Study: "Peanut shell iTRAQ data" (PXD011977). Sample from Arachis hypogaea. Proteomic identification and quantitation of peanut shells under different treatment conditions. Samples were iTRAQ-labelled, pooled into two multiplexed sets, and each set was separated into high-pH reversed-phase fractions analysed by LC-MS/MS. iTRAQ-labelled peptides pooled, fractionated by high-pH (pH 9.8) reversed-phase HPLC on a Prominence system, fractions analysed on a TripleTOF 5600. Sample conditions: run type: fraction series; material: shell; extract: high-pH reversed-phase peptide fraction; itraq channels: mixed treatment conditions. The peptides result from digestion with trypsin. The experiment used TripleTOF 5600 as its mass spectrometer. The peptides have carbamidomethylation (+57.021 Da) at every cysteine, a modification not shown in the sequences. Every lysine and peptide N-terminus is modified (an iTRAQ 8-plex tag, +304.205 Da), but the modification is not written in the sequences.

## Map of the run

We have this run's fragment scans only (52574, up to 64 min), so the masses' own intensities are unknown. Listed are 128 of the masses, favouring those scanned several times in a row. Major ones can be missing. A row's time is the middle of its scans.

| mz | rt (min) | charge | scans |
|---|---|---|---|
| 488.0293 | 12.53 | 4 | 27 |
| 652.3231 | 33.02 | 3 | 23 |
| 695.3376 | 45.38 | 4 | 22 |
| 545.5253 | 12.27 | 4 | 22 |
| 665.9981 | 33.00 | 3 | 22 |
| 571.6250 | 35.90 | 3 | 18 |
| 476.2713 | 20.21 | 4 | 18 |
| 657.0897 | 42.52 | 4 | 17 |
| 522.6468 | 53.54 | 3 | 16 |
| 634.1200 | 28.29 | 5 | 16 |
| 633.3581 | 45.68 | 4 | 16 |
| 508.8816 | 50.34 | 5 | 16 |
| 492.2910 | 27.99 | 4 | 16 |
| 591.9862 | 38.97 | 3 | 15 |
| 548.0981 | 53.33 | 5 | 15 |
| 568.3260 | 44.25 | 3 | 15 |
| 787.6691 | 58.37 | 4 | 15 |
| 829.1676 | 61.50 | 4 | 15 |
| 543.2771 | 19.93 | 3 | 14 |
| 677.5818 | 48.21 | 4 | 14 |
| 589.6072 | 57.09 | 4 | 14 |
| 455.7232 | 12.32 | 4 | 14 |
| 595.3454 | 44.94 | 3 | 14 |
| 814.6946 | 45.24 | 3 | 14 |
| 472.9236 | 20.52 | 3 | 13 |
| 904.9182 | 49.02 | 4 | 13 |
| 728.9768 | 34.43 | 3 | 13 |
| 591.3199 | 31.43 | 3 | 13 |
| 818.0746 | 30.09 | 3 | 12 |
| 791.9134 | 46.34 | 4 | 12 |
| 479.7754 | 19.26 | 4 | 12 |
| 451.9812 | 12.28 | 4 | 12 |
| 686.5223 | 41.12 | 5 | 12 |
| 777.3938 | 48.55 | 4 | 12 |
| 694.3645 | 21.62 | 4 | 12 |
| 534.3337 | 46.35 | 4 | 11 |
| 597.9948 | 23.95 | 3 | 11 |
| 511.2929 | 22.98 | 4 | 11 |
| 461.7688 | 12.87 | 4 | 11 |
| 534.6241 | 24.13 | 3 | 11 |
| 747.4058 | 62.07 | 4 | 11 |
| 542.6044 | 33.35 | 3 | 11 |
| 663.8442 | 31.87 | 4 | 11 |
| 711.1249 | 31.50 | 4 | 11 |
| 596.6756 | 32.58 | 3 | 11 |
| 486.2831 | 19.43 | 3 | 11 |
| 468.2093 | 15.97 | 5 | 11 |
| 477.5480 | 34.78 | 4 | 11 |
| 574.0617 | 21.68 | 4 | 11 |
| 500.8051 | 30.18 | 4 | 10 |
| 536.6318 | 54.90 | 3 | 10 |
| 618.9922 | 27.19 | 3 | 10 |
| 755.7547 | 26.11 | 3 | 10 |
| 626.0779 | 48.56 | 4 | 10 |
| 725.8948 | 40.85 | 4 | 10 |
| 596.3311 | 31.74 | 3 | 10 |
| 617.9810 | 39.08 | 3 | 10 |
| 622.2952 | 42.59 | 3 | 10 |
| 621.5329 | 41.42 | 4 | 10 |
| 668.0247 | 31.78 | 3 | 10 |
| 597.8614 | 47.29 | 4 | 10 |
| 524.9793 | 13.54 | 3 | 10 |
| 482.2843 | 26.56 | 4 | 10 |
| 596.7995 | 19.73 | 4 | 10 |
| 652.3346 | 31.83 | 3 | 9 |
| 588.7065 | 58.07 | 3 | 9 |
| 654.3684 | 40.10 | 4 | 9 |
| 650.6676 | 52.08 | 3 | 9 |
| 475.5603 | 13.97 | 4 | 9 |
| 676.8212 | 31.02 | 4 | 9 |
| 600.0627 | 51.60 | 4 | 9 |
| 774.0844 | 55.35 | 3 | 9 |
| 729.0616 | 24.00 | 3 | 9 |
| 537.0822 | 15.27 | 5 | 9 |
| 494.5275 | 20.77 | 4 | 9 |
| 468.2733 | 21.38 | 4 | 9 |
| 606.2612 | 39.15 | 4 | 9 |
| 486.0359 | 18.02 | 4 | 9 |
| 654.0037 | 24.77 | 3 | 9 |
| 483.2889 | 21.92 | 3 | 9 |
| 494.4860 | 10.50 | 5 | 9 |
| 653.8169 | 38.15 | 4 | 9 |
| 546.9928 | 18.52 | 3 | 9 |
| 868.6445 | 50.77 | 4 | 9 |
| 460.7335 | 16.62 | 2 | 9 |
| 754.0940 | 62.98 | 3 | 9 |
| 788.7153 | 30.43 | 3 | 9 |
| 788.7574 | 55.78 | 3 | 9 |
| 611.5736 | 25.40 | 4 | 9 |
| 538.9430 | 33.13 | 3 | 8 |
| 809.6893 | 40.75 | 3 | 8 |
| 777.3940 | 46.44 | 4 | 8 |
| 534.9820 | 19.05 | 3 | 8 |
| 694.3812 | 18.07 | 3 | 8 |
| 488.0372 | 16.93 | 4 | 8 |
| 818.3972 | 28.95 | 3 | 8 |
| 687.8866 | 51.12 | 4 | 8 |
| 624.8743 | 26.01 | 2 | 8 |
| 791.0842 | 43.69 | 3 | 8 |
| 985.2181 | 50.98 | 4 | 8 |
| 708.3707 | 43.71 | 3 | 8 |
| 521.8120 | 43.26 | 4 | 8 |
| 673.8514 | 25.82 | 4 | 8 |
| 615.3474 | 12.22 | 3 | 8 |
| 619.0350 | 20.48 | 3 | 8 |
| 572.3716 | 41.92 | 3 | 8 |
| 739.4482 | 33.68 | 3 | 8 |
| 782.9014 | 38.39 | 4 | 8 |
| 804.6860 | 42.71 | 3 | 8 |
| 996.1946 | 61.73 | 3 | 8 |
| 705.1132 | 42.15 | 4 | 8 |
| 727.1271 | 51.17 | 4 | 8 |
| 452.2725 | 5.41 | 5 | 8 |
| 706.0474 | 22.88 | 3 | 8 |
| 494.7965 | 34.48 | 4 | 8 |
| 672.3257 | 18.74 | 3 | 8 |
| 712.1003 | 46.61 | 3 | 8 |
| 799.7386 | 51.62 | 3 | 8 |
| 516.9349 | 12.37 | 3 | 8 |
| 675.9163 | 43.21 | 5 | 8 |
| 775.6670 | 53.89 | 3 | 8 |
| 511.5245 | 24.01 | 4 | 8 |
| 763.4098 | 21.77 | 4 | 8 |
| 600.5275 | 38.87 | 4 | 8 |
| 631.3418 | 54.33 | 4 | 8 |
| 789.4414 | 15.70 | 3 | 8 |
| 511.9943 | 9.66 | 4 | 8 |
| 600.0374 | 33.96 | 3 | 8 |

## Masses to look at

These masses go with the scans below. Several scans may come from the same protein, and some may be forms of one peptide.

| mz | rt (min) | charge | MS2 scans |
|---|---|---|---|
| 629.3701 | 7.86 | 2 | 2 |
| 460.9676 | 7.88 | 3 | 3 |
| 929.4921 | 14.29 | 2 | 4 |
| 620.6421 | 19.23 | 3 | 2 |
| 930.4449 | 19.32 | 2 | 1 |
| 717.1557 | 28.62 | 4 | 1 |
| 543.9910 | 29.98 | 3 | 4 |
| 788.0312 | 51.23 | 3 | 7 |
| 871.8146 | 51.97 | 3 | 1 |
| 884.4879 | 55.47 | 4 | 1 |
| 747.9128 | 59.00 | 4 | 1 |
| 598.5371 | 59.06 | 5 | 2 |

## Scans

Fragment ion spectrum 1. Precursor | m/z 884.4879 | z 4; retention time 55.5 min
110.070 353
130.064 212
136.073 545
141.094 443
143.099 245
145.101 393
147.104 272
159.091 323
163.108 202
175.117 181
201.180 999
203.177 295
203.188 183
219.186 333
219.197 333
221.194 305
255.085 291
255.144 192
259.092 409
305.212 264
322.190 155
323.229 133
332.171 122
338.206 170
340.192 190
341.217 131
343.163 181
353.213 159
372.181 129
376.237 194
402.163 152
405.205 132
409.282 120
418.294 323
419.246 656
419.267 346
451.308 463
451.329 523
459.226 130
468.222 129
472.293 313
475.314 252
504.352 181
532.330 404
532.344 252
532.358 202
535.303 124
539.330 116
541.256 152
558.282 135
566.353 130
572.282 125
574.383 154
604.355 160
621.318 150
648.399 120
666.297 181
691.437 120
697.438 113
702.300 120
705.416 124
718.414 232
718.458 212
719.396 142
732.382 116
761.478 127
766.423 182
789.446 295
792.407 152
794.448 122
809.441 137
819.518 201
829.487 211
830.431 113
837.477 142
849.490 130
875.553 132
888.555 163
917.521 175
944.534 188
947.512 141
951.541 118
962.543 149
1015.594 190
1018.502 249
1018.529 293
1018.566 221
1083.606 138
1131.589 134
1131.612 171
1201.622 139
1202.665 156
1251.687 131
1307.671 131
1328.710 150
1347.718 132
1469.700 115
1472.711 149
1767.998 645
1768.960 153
Assignments: 451.329 [y1] | 566.353 [y2] | 819.518 [y10^2+] | 532.344 [b2] | 718.414 [b3] | 789.446 [b4] | 1018.529 [b6] | 1131.612 [b7] | 1202.665 [b8] | 718.458 [y8-H2O^2+] | 1328.710 [b10-H2O] | 504.352 [a2] | 110.070 [immonium H] | 159.091 [immonium W] | 305.212 [tag ion]
Peptide matches:
#1 NIWANDLAGSLSTLHALEGIVGKDK - 90%

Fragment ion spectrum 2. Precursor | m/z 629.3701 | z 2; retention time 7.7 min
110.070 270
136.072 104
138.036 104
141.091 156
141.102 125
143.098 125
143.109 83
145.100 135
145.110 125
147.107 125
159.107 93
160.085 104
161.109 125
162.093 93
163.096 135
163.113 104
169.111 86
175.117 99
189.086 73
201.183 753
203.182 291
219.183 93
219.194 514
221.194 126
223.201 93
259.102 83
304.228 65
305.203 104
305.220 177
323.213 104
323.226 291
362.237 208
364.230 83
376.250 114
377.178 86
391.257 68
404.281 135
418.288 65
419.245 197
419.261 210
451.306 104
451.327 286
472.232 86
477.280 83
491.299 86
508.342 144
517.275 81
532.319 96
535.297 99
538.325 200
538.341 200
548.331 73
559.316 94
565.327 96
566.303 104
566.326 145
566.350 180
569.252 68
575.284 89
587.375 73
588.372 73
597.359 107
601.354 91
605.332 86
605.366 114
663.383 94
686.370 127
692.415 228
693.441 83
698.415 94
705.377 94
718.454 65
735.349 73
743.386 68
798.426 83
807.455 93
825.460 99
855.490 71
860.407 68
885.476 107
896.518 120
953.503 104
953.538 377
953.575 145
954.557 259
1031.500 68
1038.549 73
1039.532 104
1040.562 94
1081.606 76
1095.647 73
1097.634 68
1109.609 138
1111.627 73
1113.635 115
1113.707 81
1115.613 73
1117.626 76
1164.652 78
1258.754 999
Assignments: 451.327 [y1] | 508.342 [y2] | 896.518 [y6] | 362.237 [b1] | 419.261 [b2] | 566.326 [b3] | 663.383 [b4] | 391.257 [a2] | 538.325 [a3]
Peptide matches:
#1 GGFPSGK - 90%

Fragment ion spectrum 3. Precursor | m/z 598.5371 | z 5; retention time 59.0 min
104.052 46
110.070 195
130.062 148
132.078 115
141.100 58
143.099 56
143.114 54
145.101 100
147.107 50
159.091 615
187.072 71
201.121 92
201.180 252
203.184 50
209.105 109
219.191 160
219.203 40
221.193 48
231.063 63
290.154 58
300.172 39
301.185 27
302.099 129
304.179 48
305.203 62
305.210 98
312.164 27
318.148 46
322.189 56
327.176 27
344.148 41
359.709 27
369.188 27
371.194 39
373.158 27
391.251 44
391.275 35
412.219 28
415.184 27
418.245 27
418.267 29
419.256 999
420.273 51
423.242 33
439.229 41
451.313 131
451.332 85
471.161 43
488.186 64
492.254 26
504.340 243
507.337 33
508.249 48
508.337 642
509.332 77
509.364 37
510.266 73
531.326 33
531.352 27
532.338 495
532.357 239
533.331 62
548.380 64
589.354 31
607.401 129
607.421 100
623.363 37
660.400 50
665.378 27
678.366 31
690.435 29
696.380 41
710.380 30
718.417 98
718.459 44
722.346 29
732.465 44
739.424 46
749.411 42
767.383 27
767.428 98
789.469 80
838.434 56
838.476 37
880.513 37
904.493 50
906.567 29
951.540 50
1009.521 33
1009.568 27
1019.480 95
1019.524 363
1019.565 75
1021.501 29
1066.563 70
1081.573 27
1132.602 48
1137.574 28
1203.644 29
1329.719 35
Assignments: 451.313 [y1] | 508.337 [y2] | 607.401 [y3] | 906.567 [y6] | 419.256 [b1] | 532.338 [b2] | 718.417 [b3] | 789.469 [b4] | 904.493 [b5] | 1019.524 [b6] | 1132.602 [b7] | 1203.644 [b8] | 504.340 [a2] | 690.435 [a3] | 187.072 [internal AN(deam)] | 209.105 [internal HA] | 231.063 [internal N(deam)D] | 300.172 [internal IW] | 302.099 [internal AN(deam)D] | 322.189 [internal LHA] | 344.148 [internal N(deam)DL] | 371.194 [internal ALEG] | 415.184 [internal AN(deam)DL] | 439.229 [internal STLH] | 110.070 [immonium H] | 159.091 [immonium W]
Peptide matches:
#1 NIWAN(deam)DLAGSLSTLHALEGIVGK - 98%

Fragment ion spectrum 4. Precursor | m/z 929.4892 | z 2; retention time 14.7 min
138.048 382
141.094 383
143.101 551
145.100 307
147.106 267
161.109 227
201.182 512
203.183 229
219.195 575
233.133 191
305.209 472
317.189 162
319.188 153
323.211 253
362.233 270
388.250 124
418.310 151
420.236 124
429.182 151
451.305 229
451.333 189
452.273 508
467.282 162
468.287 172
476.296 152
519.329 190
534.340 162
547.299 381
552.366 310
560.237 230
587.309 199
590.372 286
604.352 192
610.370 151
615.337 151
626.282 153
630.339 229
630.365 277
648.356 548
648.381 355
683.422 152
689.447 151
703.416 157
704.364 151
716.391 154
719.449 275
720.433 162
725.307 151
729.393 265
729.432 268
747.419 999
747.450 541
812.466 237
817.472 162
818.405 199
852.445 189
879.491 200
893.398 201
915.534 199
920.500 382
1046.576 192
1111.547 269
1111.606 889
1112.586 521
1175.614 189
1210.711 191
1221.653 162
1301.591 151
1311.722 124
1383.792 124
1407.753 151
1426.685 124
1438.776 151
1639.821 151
Assignments: 552.366 [y2] | 362.233 [b1] | 648.356 [b4] | 747.419 [b5] | 915.534 [b7] | 1046.576 [b8] | 1175.614 [b9] | 547.299 [y7-H2O^2+] | 630.339 [b4-H2O] | 729.432 [b5-H2O] | 519.329 [a3] | 920.500 [precursor-H2O^2+] | 429.182 [internal PAME]
Peptide matches:
#1 GNATVPAMEMTK - 98%

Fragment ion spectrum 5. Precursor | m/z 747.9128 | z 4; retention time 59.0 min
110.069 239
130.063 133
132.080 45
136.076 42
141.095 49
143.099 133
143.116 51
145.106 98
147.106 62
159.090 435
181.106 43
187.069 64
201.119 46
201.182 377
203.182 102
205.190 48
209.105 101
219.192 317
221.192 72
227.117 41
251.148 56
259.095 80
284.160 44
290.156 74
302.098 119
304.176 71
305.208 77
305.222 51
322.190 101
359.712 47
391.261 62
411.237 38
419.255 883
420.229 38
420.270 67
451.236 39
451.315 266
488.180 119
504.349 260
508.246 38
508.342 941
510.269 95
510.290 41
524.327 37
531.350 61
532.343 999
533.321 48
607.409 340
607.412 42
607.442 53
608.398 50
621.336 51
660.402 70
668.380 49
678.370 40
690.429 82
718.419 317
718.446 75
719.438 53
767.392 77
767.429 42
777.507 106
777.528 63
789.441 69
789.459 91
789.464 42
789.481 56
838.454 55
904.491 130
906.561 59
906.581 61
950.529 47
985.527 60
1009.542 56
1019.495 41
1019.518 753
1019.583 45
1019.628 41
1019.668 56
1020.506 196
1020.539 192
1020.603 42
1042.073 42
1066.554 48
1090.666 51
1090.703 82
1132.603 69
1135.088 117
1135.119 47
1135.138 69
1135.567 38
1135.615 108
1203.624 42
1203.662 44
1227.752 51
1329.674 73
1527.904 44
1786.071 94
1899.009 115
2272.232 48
The same neutral mass as scan 3, in a different charge state and at about the same time. Recurring here: scan 3's b5, b6, b7, b8, y1, y2, y3 and y6.
Assignments: 451.315 [y1] | 508.342 [y2] | 607.409 [y3] | 777.507 [y5] | 906.561 [y6] | 1019.628 [y7] | 1090.666 [y8] | 1227.752 [y9] | 1786.071 [y15] | 419.255 [b1] | 532.343 [b2] | 718.419 [b3] | 789.459 [b4] | 904.491 [b5] | 1019.518 [b6] | 1132.603 [b7] | 1203.624 [b8] | 1899.009 [b15] | 985.527 [b16^2+] | 1042.073 [b17^2+] | 1135.088 [b19^2+] | 1329.674 [b10-H2O] | 391.261 [a1] | 504.349 [a2] | 690.429 [a3] | 209.105 [internal HA] | 302.098 [internal AN(deam)D] | 322.190 [internal LHA] | 488.180 [internal WAN(deam)D] | 110.069 [immonium H] | 159.090 [immonium W]
Peptide matches:
#1 NIWAN(deam)DLAGSLSTLHALEGIVGK - 99%

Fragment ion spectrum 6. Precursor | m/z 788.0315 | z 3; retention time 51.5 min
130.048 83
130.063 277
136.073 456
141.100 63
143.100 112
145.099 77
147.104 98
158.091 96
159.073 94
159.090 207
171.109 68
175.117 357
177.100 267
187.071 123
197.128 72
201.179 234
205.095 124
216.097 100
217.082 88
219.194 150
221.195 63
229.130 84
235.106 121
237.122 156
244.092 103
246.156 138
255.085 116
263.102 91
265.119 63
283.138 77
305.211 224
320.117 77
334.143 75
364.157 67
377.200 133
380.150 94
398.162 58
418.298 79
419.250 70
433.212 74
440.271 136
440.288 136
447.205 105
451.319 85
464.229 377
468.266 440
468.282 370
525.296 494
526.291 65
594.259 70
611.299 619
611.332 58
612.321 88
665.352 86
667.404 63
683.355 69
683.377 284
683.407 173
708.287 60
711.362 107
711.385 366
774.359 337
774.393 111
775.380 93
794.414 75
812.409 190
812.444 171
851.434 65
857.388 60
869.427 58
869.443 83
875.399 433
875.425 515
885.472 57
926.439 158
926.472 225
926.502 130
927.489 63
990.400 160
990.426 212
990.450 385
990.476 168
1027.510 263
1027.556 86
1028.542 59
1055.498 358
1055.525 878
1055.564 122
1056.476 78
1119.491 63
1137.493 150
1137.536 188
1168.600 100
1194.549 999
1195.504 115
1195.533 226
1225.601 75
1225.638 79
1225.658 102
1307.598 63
Assignments: 175.117 [y1] | 246.156 [y2] | 377.200 [y3] | 464.229 [y4] | 611.299 [y5] | 774.359 [y6] | 875.399 [y7] | 990.426 [y8] | 1137.493 [y9] | 1307.598 [y11] | 468.282 [b1] | 525.296 [b2] | 711.385 [b3] | 812.409 [b4] | 869.443 [b5] | 926.472 [b6] | 1055.498 [b7] | 1168.600 [b8] | 1225.601 [b9] | 158.091 [y1-NH3] | 229.130 [y2-NH3] | 447.205 [y4-NH3] | 594.259 [y5-NH3] | 857.388 [y7-H2O] | 1119.491 [y9-H2O] | 794.414 [b4-H2O] | 851.434 [b5-H2O] | 440.288 [a1] | 683.377 [a3] | 1027.510 [a7] | 216.097 [internal TGG] | 244.092 [internal GGE] | 136.073 [immonium Y] | 159.090 [immonium W] | 305.211 [tag ion]
Peptide matches:
#1 YGWTGGEIGFDTYFSMAR - 99%

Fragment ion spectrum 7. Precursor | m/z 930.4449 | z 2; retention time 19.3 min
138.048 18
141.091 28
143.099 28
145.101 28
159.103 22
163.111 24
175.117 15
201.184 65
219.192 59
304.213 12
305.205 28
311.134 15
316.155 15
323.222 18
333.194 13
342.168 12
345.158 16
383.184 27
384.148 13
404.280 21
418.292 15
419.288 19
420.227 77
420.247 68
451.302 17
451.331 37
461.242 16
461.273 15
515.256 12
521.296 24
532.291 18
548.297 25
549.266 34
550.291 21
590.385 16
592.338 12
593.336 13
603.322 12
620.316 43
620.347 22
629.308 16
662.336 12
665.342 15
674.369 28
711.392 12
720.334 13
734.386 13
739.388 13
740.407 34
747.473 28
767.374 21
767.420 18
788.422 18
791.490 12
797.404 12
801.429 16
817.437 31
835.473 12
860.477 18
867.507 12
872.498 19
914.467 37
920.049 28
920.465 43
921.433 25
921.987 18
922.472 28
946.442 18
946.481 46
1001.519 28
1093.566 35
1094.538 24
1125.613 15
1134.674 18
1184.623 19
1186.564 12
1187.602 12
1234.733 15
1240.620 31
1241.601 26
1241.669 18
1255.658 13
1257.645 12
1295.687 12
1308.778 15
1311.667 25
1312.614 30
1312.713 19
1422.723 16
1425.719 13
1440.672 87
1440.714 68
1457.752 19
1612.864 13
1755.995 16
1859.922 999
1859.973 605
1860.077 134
Assignments: 175.117 [y1] | 333.194 [y3] | 461.242 [y4] | 532.291 [y5] | 603.322 [y6] | 674.369 [y7] | 788.422 [y8] | 946.481 [y10] | 1093.566 [y11] | 1240.620 [y12] | 1311.667 [y13] | 1440.672 [y14] | 420.247 [b1] | 620.316 [b3] | 767.374 [b4] | 914.467 [b5] | 1186.564 [b8] | 316.155 [y3-NH3] | 515.256 [y5-NH3] | 521.296 [a2] | 592.338 [a3]
Peptide matches:
#1 N(deam)EAFFSANAAAQASR - 90%

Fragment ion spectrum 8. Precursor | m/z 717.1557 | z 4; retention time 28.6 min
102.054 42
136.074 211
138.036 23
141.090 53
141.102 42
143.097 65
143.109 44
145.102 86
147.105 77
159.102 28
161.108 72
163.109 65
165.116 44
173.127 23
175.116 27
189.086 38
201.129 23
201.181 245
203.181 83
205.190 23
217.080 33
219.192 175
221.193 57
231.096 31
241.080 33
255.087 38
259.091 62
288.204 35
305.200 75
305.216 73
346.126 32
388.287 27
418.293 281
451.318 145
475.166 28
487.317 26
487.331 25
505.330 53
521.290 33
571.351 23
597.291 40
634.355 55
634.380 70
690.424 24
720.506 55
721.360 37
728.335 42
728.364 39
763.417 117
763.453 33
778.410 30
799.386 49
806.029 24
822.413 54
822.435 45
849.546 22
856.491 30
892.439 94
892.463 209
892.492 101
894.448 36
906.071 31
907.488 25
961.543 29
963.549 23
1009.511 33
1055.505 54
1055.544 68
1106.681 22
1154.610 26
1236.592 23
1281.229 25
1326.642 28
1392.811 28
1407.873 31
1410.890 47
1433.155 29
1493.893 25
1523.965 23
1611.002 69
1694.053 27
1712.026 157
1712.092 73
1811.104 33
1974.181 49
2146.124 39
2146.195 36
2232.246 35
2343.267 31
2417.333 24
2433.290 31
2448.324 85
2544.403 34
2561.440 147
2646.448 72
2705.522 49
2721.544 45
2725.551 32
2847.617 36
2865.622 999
Assignments: 451.318 [y1] | 720.506 [y3] | 849.546 [y4] | 1410.890 [y6] | 1523.965 [y7] | 1611.002 [y8] | 1712.026 [y9] | 571.351 [y9^3+] | 1811.104 [y10] | 906.071 [y10^2+] | 1974.181 [y11] | 2232.246 [y13] | 2448.324 [y15] | 418.293 [b1] | 505.330 [b2] | 634.380 [b3] | 763.417 [b4] | 892.463 [b5] | 1055.505 [b6] | 1154.610 [b7] | 2146.124 [b13] | 961.543 [y5-NH3] | 1694.053 [y9-H2O] | 2343.267 [y14-H2O] | 487.317 [b2-H2O] | 2865.622 [precursor] | 346.126 [internal SEE] | 475.166 [internal SEEE] | 102.054 [immonium E] | 136.074 [immonium Y]
Peptide matches:
#1 ISEEEYVTSIKEEIRK - 99%

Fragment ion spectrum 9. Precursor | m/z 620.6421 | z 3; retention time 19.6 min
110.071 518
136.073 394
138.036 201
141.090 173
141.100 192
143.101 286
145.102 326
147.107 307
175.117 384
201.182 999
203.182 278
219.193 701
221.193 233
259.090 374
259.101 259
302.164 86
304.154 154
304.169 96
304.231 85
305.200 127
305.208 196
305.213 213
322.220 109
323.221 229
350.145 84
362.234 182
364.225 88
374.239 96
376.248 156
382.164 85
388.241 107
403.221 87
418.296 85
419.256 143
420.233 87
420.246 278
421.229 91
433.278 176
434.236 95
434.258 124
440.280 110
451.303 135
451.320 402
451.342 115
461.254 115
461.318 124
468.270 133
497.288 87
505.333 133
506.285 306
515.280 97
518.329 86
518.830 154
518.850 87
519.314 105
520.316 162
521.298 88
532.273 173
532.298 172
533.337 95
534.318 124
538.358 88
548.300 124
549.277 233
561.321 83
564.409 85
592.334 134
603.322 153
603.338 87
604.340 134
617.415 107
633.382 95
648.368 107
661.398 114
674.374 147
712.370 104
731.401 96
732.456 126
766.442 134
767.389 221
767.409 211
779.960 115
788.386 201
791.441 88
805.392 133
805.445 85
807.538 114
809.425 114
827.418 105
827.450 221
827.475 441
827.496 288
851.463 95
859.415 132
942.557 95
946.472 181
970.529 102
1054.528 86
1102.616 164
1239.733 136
Assignments: 175.117 [y1] | 461.254 [y4] | 603.322 [y6] | 302.164 [y6^2+] | 788.386 [y8] | 946.472 [y10] | 420.233 [b1] | 549.277 [b2] | 767.389 [b4] | 1054.528 [b7-H2O] | 521.298 [a2] | 592.334 [a3] | 305.213 [tag ion]
Peptide matches:
#1 N(deam)EAFFSANAAAQASR - 35%
#2 NEAFFSANAAAQASR as its M+1 isotope - 10%
A deamidated peptide is hard to tell from a heavier isotope of the unmodified one.

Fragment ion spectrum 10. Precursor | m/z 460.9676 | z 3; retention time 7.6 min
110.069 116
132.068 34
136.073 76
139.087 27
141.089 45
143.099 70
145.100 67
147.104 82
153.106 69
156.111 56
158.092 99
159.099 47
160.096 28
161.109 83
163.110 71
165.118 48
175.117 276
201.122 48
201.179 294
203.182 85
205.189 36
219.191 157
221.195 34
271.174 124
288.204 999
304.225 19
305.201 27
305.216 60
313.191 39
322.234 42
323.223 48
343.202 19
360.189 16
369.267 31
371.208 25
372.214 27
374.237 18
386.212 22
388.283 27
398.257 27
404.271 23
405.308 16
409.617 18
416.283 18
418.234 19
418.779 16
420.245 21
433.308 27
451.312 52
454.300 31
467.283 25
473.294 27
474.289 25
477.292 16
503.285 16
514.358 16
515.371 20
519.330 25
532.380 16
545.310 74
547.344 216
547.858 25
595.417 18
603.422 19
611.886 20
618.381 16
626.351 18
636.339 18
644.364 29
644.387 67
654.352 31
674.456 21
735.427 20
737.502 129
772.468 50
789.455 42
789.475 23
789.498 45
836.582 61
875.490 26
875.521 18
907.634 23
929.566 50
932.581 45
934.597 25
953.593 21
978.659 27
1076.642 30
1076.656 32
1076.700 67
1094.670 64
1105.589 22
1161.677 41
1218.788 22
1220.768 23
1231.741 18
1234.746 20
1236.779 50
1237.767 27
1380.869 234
Assignments: 175.117 [y1] | 288.204 [y2] | 545.310 [y5] | 644.364 [y6] | 737.502 [b1] | 369.267 [b1^2+] | 836.582 [b2] | 907.634 [b3] | 978.659 [b4] | 547.344 [b5^2+] | 158.092 [y1-NH3] | 271.174 [y2-NH3] | 626.351 [y6-H2O] | 1076.656 [b5-NH3]
Peptide matches:
#1 KVAADLR - 98%

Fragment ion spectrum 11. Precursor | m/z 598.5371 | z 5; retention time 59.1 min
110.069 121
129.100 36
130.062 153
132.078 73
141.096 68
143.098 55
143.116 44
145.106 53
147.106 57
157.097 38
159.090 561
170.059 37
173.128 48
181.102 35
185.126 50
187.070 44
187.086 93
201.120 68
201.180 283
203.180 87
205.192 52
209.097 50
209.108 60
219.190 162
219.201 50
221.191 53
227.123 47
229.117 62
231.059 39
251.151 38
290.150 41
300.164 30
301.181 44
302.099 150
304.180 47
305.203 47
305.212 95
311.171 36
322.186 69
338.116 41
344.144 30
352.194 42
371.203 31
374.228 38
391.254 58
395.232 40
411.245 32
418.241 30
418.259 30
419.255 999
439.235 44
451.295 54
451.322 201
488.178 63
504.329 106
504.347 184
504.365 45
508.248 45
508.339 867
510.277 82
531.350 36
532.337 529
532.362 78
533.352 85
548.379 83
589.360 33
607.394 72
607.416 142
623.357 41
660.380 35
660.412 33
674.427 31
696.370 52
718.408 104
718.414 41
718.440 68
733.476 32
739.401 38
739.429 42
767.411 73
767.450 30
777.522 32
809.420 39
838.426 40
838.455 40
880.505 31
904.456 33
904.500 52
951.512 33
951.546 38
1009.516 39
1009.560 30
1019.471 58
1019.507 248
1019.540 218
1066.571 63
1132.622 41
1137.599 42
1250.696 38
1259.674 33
The same precursor as scan 3 and at about the same time. Recurring here: scan 3's b1, b2, b3, b5, b6, y1, y2 and y3.
Assignments: 451.322 [y1] | 508.339 [y2] | 607.416 [y3] | 777.522 [y5] | 419.255 [b1] | 532.337 [b2] | 718.414 [b3] | 904.500 [b5] | 1019.507 [b6] | 391.254 [a1] | 504.347 [a2] | 157.097 [internal VG] | 185.126 [internal LA] | 187.070 [internal AN(deam)] | 229.117 [internal DL] | 231.059 [internal N(deam)D] | 251.151 [internal LH] | 302.099 [internal AN(deam)D] | 322.186 [internal LHA] | 344.144 [internal N(deam)DL] | 488.178 [internal WAN(deam)D] | 110.069 [immonium H] | 159.090 [immonium W] | 305.212 [tag ion]
Peptide matches:
#1 NIWAN(deam)DLAGSLSTLHALEGIVGK - 70%
#2 NIWANDLAGSLSTLHALEGIVGK as its M+1 isotope - 10%
A deamidated peptide is hard to tell from a heavier isotope of the unmodified one.

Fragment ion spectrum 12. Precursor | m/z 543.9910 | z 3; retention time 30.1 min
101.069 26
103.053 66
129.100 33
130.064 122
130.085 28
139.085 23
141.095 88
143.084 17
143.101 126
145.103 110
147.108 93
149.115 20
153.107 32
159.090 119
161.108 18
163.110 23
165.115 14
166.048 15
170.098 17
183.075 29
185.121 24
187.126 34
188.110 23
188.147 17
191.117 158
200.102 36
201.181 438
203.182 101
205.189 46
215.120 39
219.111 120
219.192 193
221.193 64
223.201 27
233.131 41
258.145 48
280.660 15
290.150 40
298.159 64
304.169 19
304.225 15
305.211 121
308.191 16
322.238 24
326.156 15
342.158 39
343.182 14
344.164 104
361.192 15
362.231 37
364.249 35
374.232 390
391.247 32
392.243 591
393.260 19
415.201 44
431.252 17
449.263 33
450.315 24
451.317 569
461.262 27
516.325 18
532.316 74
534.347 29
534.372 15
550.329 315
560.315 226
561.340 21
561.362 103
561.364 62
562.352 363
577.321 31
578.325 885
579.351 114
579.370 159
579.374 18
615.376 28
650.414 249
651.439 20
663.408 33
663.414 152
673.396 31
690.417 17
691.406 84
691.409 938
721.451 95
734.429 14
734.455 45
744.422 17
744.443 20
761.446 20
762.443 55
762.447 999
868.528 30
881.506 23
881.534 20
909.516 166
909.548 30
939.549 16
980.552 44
Assignments: 451.317 [y1] | 579.374 [y2] | 650.414 [y3] | 721.451 [y4] | 868.528 [y5] | 939.549 [y6] | 392.243 [b1] | 578.325 [b2] | 691.409 [b3] | 762.443 [b4] | 909.516 [b5] | 980.552 [b6] | 561.364 [y2-H2O] | 562.352 [y2-NH3] | 560.315 [b2-H2O] | 673.396 [b3-H2O] | 744.443 [b4-H2O] | 364.249 [a1] | 550.329 [a2] | 663.414 [a3] | 734.455 [a4] | 191.117 [internal AF-CO] | 200.102 [internal AQ] | 219.111 [internal AF] | 290.150 [internal AFA] | 159.090 [immonium W] | 305.211 [tag ion]
Peptide matches:
#1 SWLAFAAQK - 99%

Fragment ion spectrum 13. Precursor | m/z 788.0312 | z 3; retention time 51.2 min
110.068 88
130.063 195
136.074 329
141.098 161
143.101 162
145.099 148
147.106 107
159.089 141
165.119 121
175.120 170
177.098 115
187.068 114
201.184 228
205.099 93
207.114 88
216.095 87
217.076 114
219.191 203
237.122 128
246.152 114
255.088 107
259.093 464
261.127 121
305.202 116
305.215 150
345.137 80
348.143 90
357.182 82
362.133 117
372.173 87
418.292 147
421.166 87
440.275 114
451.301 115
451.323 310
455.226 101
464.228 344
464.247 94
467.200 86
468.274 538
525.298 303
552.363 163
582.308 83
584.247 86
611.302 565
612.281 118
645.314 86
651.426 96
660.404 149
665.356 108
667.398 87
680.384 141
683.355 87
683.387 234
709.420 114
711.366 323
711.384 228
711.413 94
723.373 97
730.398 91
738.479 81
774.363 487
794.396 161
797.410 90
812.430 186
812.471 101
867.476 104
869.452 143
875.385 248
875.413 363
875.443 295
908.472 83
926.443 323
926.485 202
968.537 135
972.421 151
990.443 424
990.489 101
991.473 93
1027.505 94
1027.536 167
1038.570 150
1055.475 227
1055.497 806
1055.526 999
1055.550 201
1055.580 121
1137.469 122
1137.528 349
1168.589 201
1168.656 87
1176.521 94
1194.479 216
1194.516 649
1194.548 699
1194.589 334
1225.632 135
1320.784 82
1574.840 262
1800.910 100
The same precursor as scan 6 and at about the same time. The peaks in common include that scan's b8, y1, y2, y4, y5, y6, y7 and y8.
Assignments: 175.120 [y1] | 246.152 [y2] | 464.228 [y4] | 611.302 [y5] | 774.363 [y6] | 875.413 [y7] | 990.443 [y8] | 1194.516 [y10] | 468.274 [b1] | 525.298 [b2] | 711.384 [b3] | 812.430 [b4] | 869.452 [b5] | 926.485 [b6] | 1055.497 [b7] | 1168.589 [b8] | 1225.632 [b9] | 972.421 [y8-H2O] | 1176.521 [y10-H2O] | 645.314 [y11-H2O^2+] | 908.472 [b6-H2O] | 440.275 [a1] | 683.387 [a3] | 136.074 [immonium Y] | 159.089 [immonium W] | 305.215 [tag ion]
Peptide matches:
#1 YGWTGGEIGFDTYFSMAR - 99%

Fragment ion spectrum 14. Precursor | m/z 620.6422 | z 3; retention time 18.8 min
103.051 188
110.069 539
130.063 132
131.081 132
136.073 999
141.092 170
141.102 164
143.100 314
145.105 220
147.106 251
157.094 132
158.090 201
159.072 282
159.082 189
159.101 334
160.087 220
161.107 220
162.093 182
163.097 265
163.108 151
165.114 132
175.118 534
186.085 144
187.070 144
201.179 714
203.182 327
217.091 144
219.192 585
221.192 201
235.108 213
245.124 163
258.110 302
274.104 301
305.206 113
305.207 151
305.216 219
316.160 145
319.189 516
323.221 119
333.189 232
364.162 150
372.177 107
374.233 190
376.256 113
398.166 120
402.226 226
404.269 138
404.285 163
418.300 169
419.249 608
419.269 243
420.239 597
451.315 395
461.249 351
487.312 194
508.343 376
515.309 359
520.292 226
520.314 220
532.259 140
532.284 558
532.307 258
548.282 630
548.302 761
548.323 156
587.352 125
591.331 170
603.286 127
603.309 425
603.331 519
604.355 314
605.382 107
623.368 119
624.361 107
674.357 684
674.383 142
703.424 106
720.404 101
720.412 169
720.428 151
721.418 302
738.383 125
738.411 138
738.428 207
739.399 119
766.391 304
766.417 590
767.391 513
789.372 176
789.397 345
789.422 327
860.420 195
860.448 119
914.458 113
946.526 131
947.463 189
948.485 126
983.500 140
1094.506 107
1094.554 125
The same neutral mass as scan 7, at another charge. A modification may sit on another residue here, which would move the fragments between the two sites. Recurring here: that scan's y1, y3, y4, y5, y6 and y7.
Assignments: 175.118 [y1] | 333.189 [y3] | 461.249 [y4] | 532.284 [y5] | 603.331 [y6] | 674.357 [y7] | 789.397 [y8] | 860.420 [y9] | 947.463 [y10] | 1094.506 [y11] | 419.249 [b1] | 548.302 [b2] | 766.391 [b4] | 158.090 [y1-NH3] | 245.124 [y2-NH3] | 316.160 [y3-NH3] | 591.331 [a3] | 738.411 [a4] | 258.110 [internal AN(deam)A] | 274.104 [internal SAN(deam)]
Peptide matches:
#1 NEAFFSAN(deam)AAAQASR - 98%

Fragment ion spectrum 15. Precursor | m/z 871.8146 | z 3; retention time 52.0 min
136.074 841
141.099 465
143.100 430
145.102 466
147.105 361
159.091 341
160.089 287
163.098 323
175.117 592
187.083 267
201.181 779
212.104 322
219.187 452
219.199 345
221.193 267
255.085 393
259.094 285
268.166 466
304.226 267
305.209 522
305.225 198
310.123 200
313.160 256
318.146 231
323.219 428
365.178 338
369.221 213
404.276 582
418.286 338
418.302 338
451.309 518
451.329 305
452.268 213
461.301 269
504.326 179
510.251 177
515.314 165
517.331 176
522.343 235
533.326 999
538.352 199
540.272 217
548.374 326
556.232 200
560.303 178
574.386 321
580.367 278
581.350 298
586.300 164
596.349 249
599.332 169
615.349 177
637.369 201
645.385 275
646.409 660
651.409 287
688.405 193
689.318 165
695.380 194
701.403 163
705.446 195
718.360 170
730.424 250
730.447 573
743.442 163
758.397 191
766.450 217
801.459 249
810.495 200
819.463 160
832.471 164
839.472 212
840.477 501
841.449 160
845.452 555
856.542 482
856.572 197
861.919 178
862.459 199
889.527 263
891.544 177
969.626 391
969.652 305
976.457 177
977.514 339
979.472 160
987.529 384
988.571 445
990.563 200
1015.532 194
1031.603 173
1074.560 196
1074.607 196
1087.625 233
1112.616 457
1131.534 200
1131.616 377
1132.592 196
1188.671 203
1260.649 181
Assignments: 175.117 [y1] | 615.349 [y5] | 987.529 [y8] | 1074.560 [y9] | 418.302 [b1] | 533.326 [b2] | 646.409 [b3] | 856.542 [b5] | 969.626 [b6] | 515.314 [b2-H2O]
Peptide matches:
#1 LN(deam)LPILPTTTIGSFPQTPELR - 80%

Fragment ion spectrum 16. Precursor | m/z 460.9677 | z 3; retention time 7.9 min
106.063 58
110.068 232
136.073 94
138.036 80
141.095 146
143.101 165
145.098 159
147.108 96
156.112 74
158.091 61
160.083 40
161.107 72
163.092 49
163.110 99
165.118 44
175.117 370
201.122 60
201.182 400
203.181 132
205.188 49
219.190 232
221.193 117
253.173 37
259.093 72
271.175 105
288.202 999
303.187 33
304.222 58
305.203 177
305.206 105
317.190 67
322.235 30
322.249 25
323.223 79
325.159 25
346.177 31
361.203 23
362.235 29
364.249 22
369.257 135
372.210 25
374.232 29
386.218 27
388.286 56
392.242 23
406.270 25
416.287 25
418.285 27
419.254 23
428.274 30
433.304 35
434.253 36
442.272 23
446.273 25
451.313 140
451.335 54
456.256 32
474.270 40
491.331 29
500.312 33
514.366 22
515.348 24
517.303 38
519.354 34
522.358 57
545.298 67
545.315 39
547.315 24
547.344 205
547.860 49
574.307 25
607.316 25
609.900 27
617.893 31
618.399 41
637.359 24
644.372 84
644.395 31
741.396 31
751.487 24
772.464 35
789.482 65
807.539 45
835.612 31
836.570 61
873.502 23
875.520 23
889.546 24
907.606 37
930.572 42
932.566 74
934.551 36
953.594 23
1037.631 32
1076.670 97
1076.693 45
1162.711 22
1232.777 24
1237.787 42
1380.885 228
The same precursor as scan 10 and at about the same time. Recurring here: that scan's b2, b5^2+, y1, y2, y5 and y6.
Assignments: 175.117 [y1] | 288.202 [y2] | 474.270 [y4] | 545.298 [y5] | 644.372 [y6] | 369.257 [b1^2+] | 836.570 [b2] | 907.606 [b3] | 547.344 [b5^2+] | 158.091 [y1-NH3] | 271.175 [y2-NH3] | 456.256 [y4-H2O] | 1076.670 [b5-NH3]
Peptide matches:
#1 KVAADLR - 98%

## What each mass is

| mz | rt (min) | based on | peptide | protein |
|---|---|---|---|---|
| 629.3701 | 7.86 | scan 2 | GGFPSGK | 5-methyltetrahydropteroyltriglutamate--homocysteine S-methyltransferase (A0A445CSG3) |
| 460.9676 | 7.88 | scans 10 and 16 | KVAADLR | 5-methyltetrahydropteroyltriglutamate--homocysteine S-methyltransferase (A0A445CSG3) |
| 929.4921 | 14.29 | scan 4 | GNATVPAMEMTK | 5-methyltetrahydropteroyltriglutamate--homocysteine S-methyltransferase (A0A445CSG3) |
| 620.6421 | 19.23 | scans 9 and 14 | NEAFFSAN(deam)AAAQASR | 5-methyltetrahydropteroyltriglutamate--homocysteine S-methyltransferase (A0A445CSG3) |
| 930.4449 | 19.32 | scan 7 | N(deam)EAFFSANAAAQASR | 5-methyltetrahydropteroyltriglutamate--homocysteine S-methyltransferase (A0A445CSG3) |
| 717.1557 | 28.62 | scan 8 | ISEEEYVTSIKEEIRK | 5-methyltetrahydropteroyltriglutamate--homocysteine S-methyltransferase (A0A445CSG3) |
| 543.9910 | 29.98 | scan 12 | SWLAFAAQK | 5-methyltetrahydropteroyltriglutamate--homocysteine S-methyltransferase (A0A445CSG3) |
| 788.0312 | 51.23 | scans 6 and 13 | YGWTGGEIGFDTYFSMAR | 5-methyltetrahydropteroyltriglutamate--homocysteine S-methyltransferase (A0A445CSG3) |
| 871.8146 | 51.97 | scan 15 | LN(deam)LPILPTTTIGSFPQTPELR (uncertain) | 5-methyltetrahydropteroyltriglutamate--homocysteine S-methyltransferase (A0A445CSG3), if the peptide is right |
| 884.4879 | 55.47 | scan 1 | NIWANDLAGSLSTLHALEGIVGKDK | 5-methyltetrahydropteroyltriglutamate--homocysteine S-methyltransferase (A0A445CSG3) |
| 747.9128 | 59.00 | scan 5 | NIWAN(deam)DLAGSLSTLHALEGIVGK | 5-methyltetrahydropteroyltriglutamate--homocysteine S-methyltransferase (A0A445CSG3) |
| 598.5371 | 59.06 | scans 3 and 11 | NIWAN(deam)DLAGSLSTLHALEGIVGK | 5-methyltetrahydropteroyltriglutamate--homocysteine S-methyltransferase (A0A445CSG3) |

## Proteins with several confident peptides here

- Scans 1, 2, 3, 4, 5, 6, 7, 8, 10, 12, 13, 14 and 16: 9 peptides of 5-methyltetrahydropteroyltriglutamate--homocysteine S-methyltransferase (Ahy_A06g029153, A0A445CSG3). These scans cover residues 36-42, 82-111, 280-286, 297-321, 349-357, 373-387 and 458-473 of its 763 residues. Scans 9, 11 and 15 may belong here too.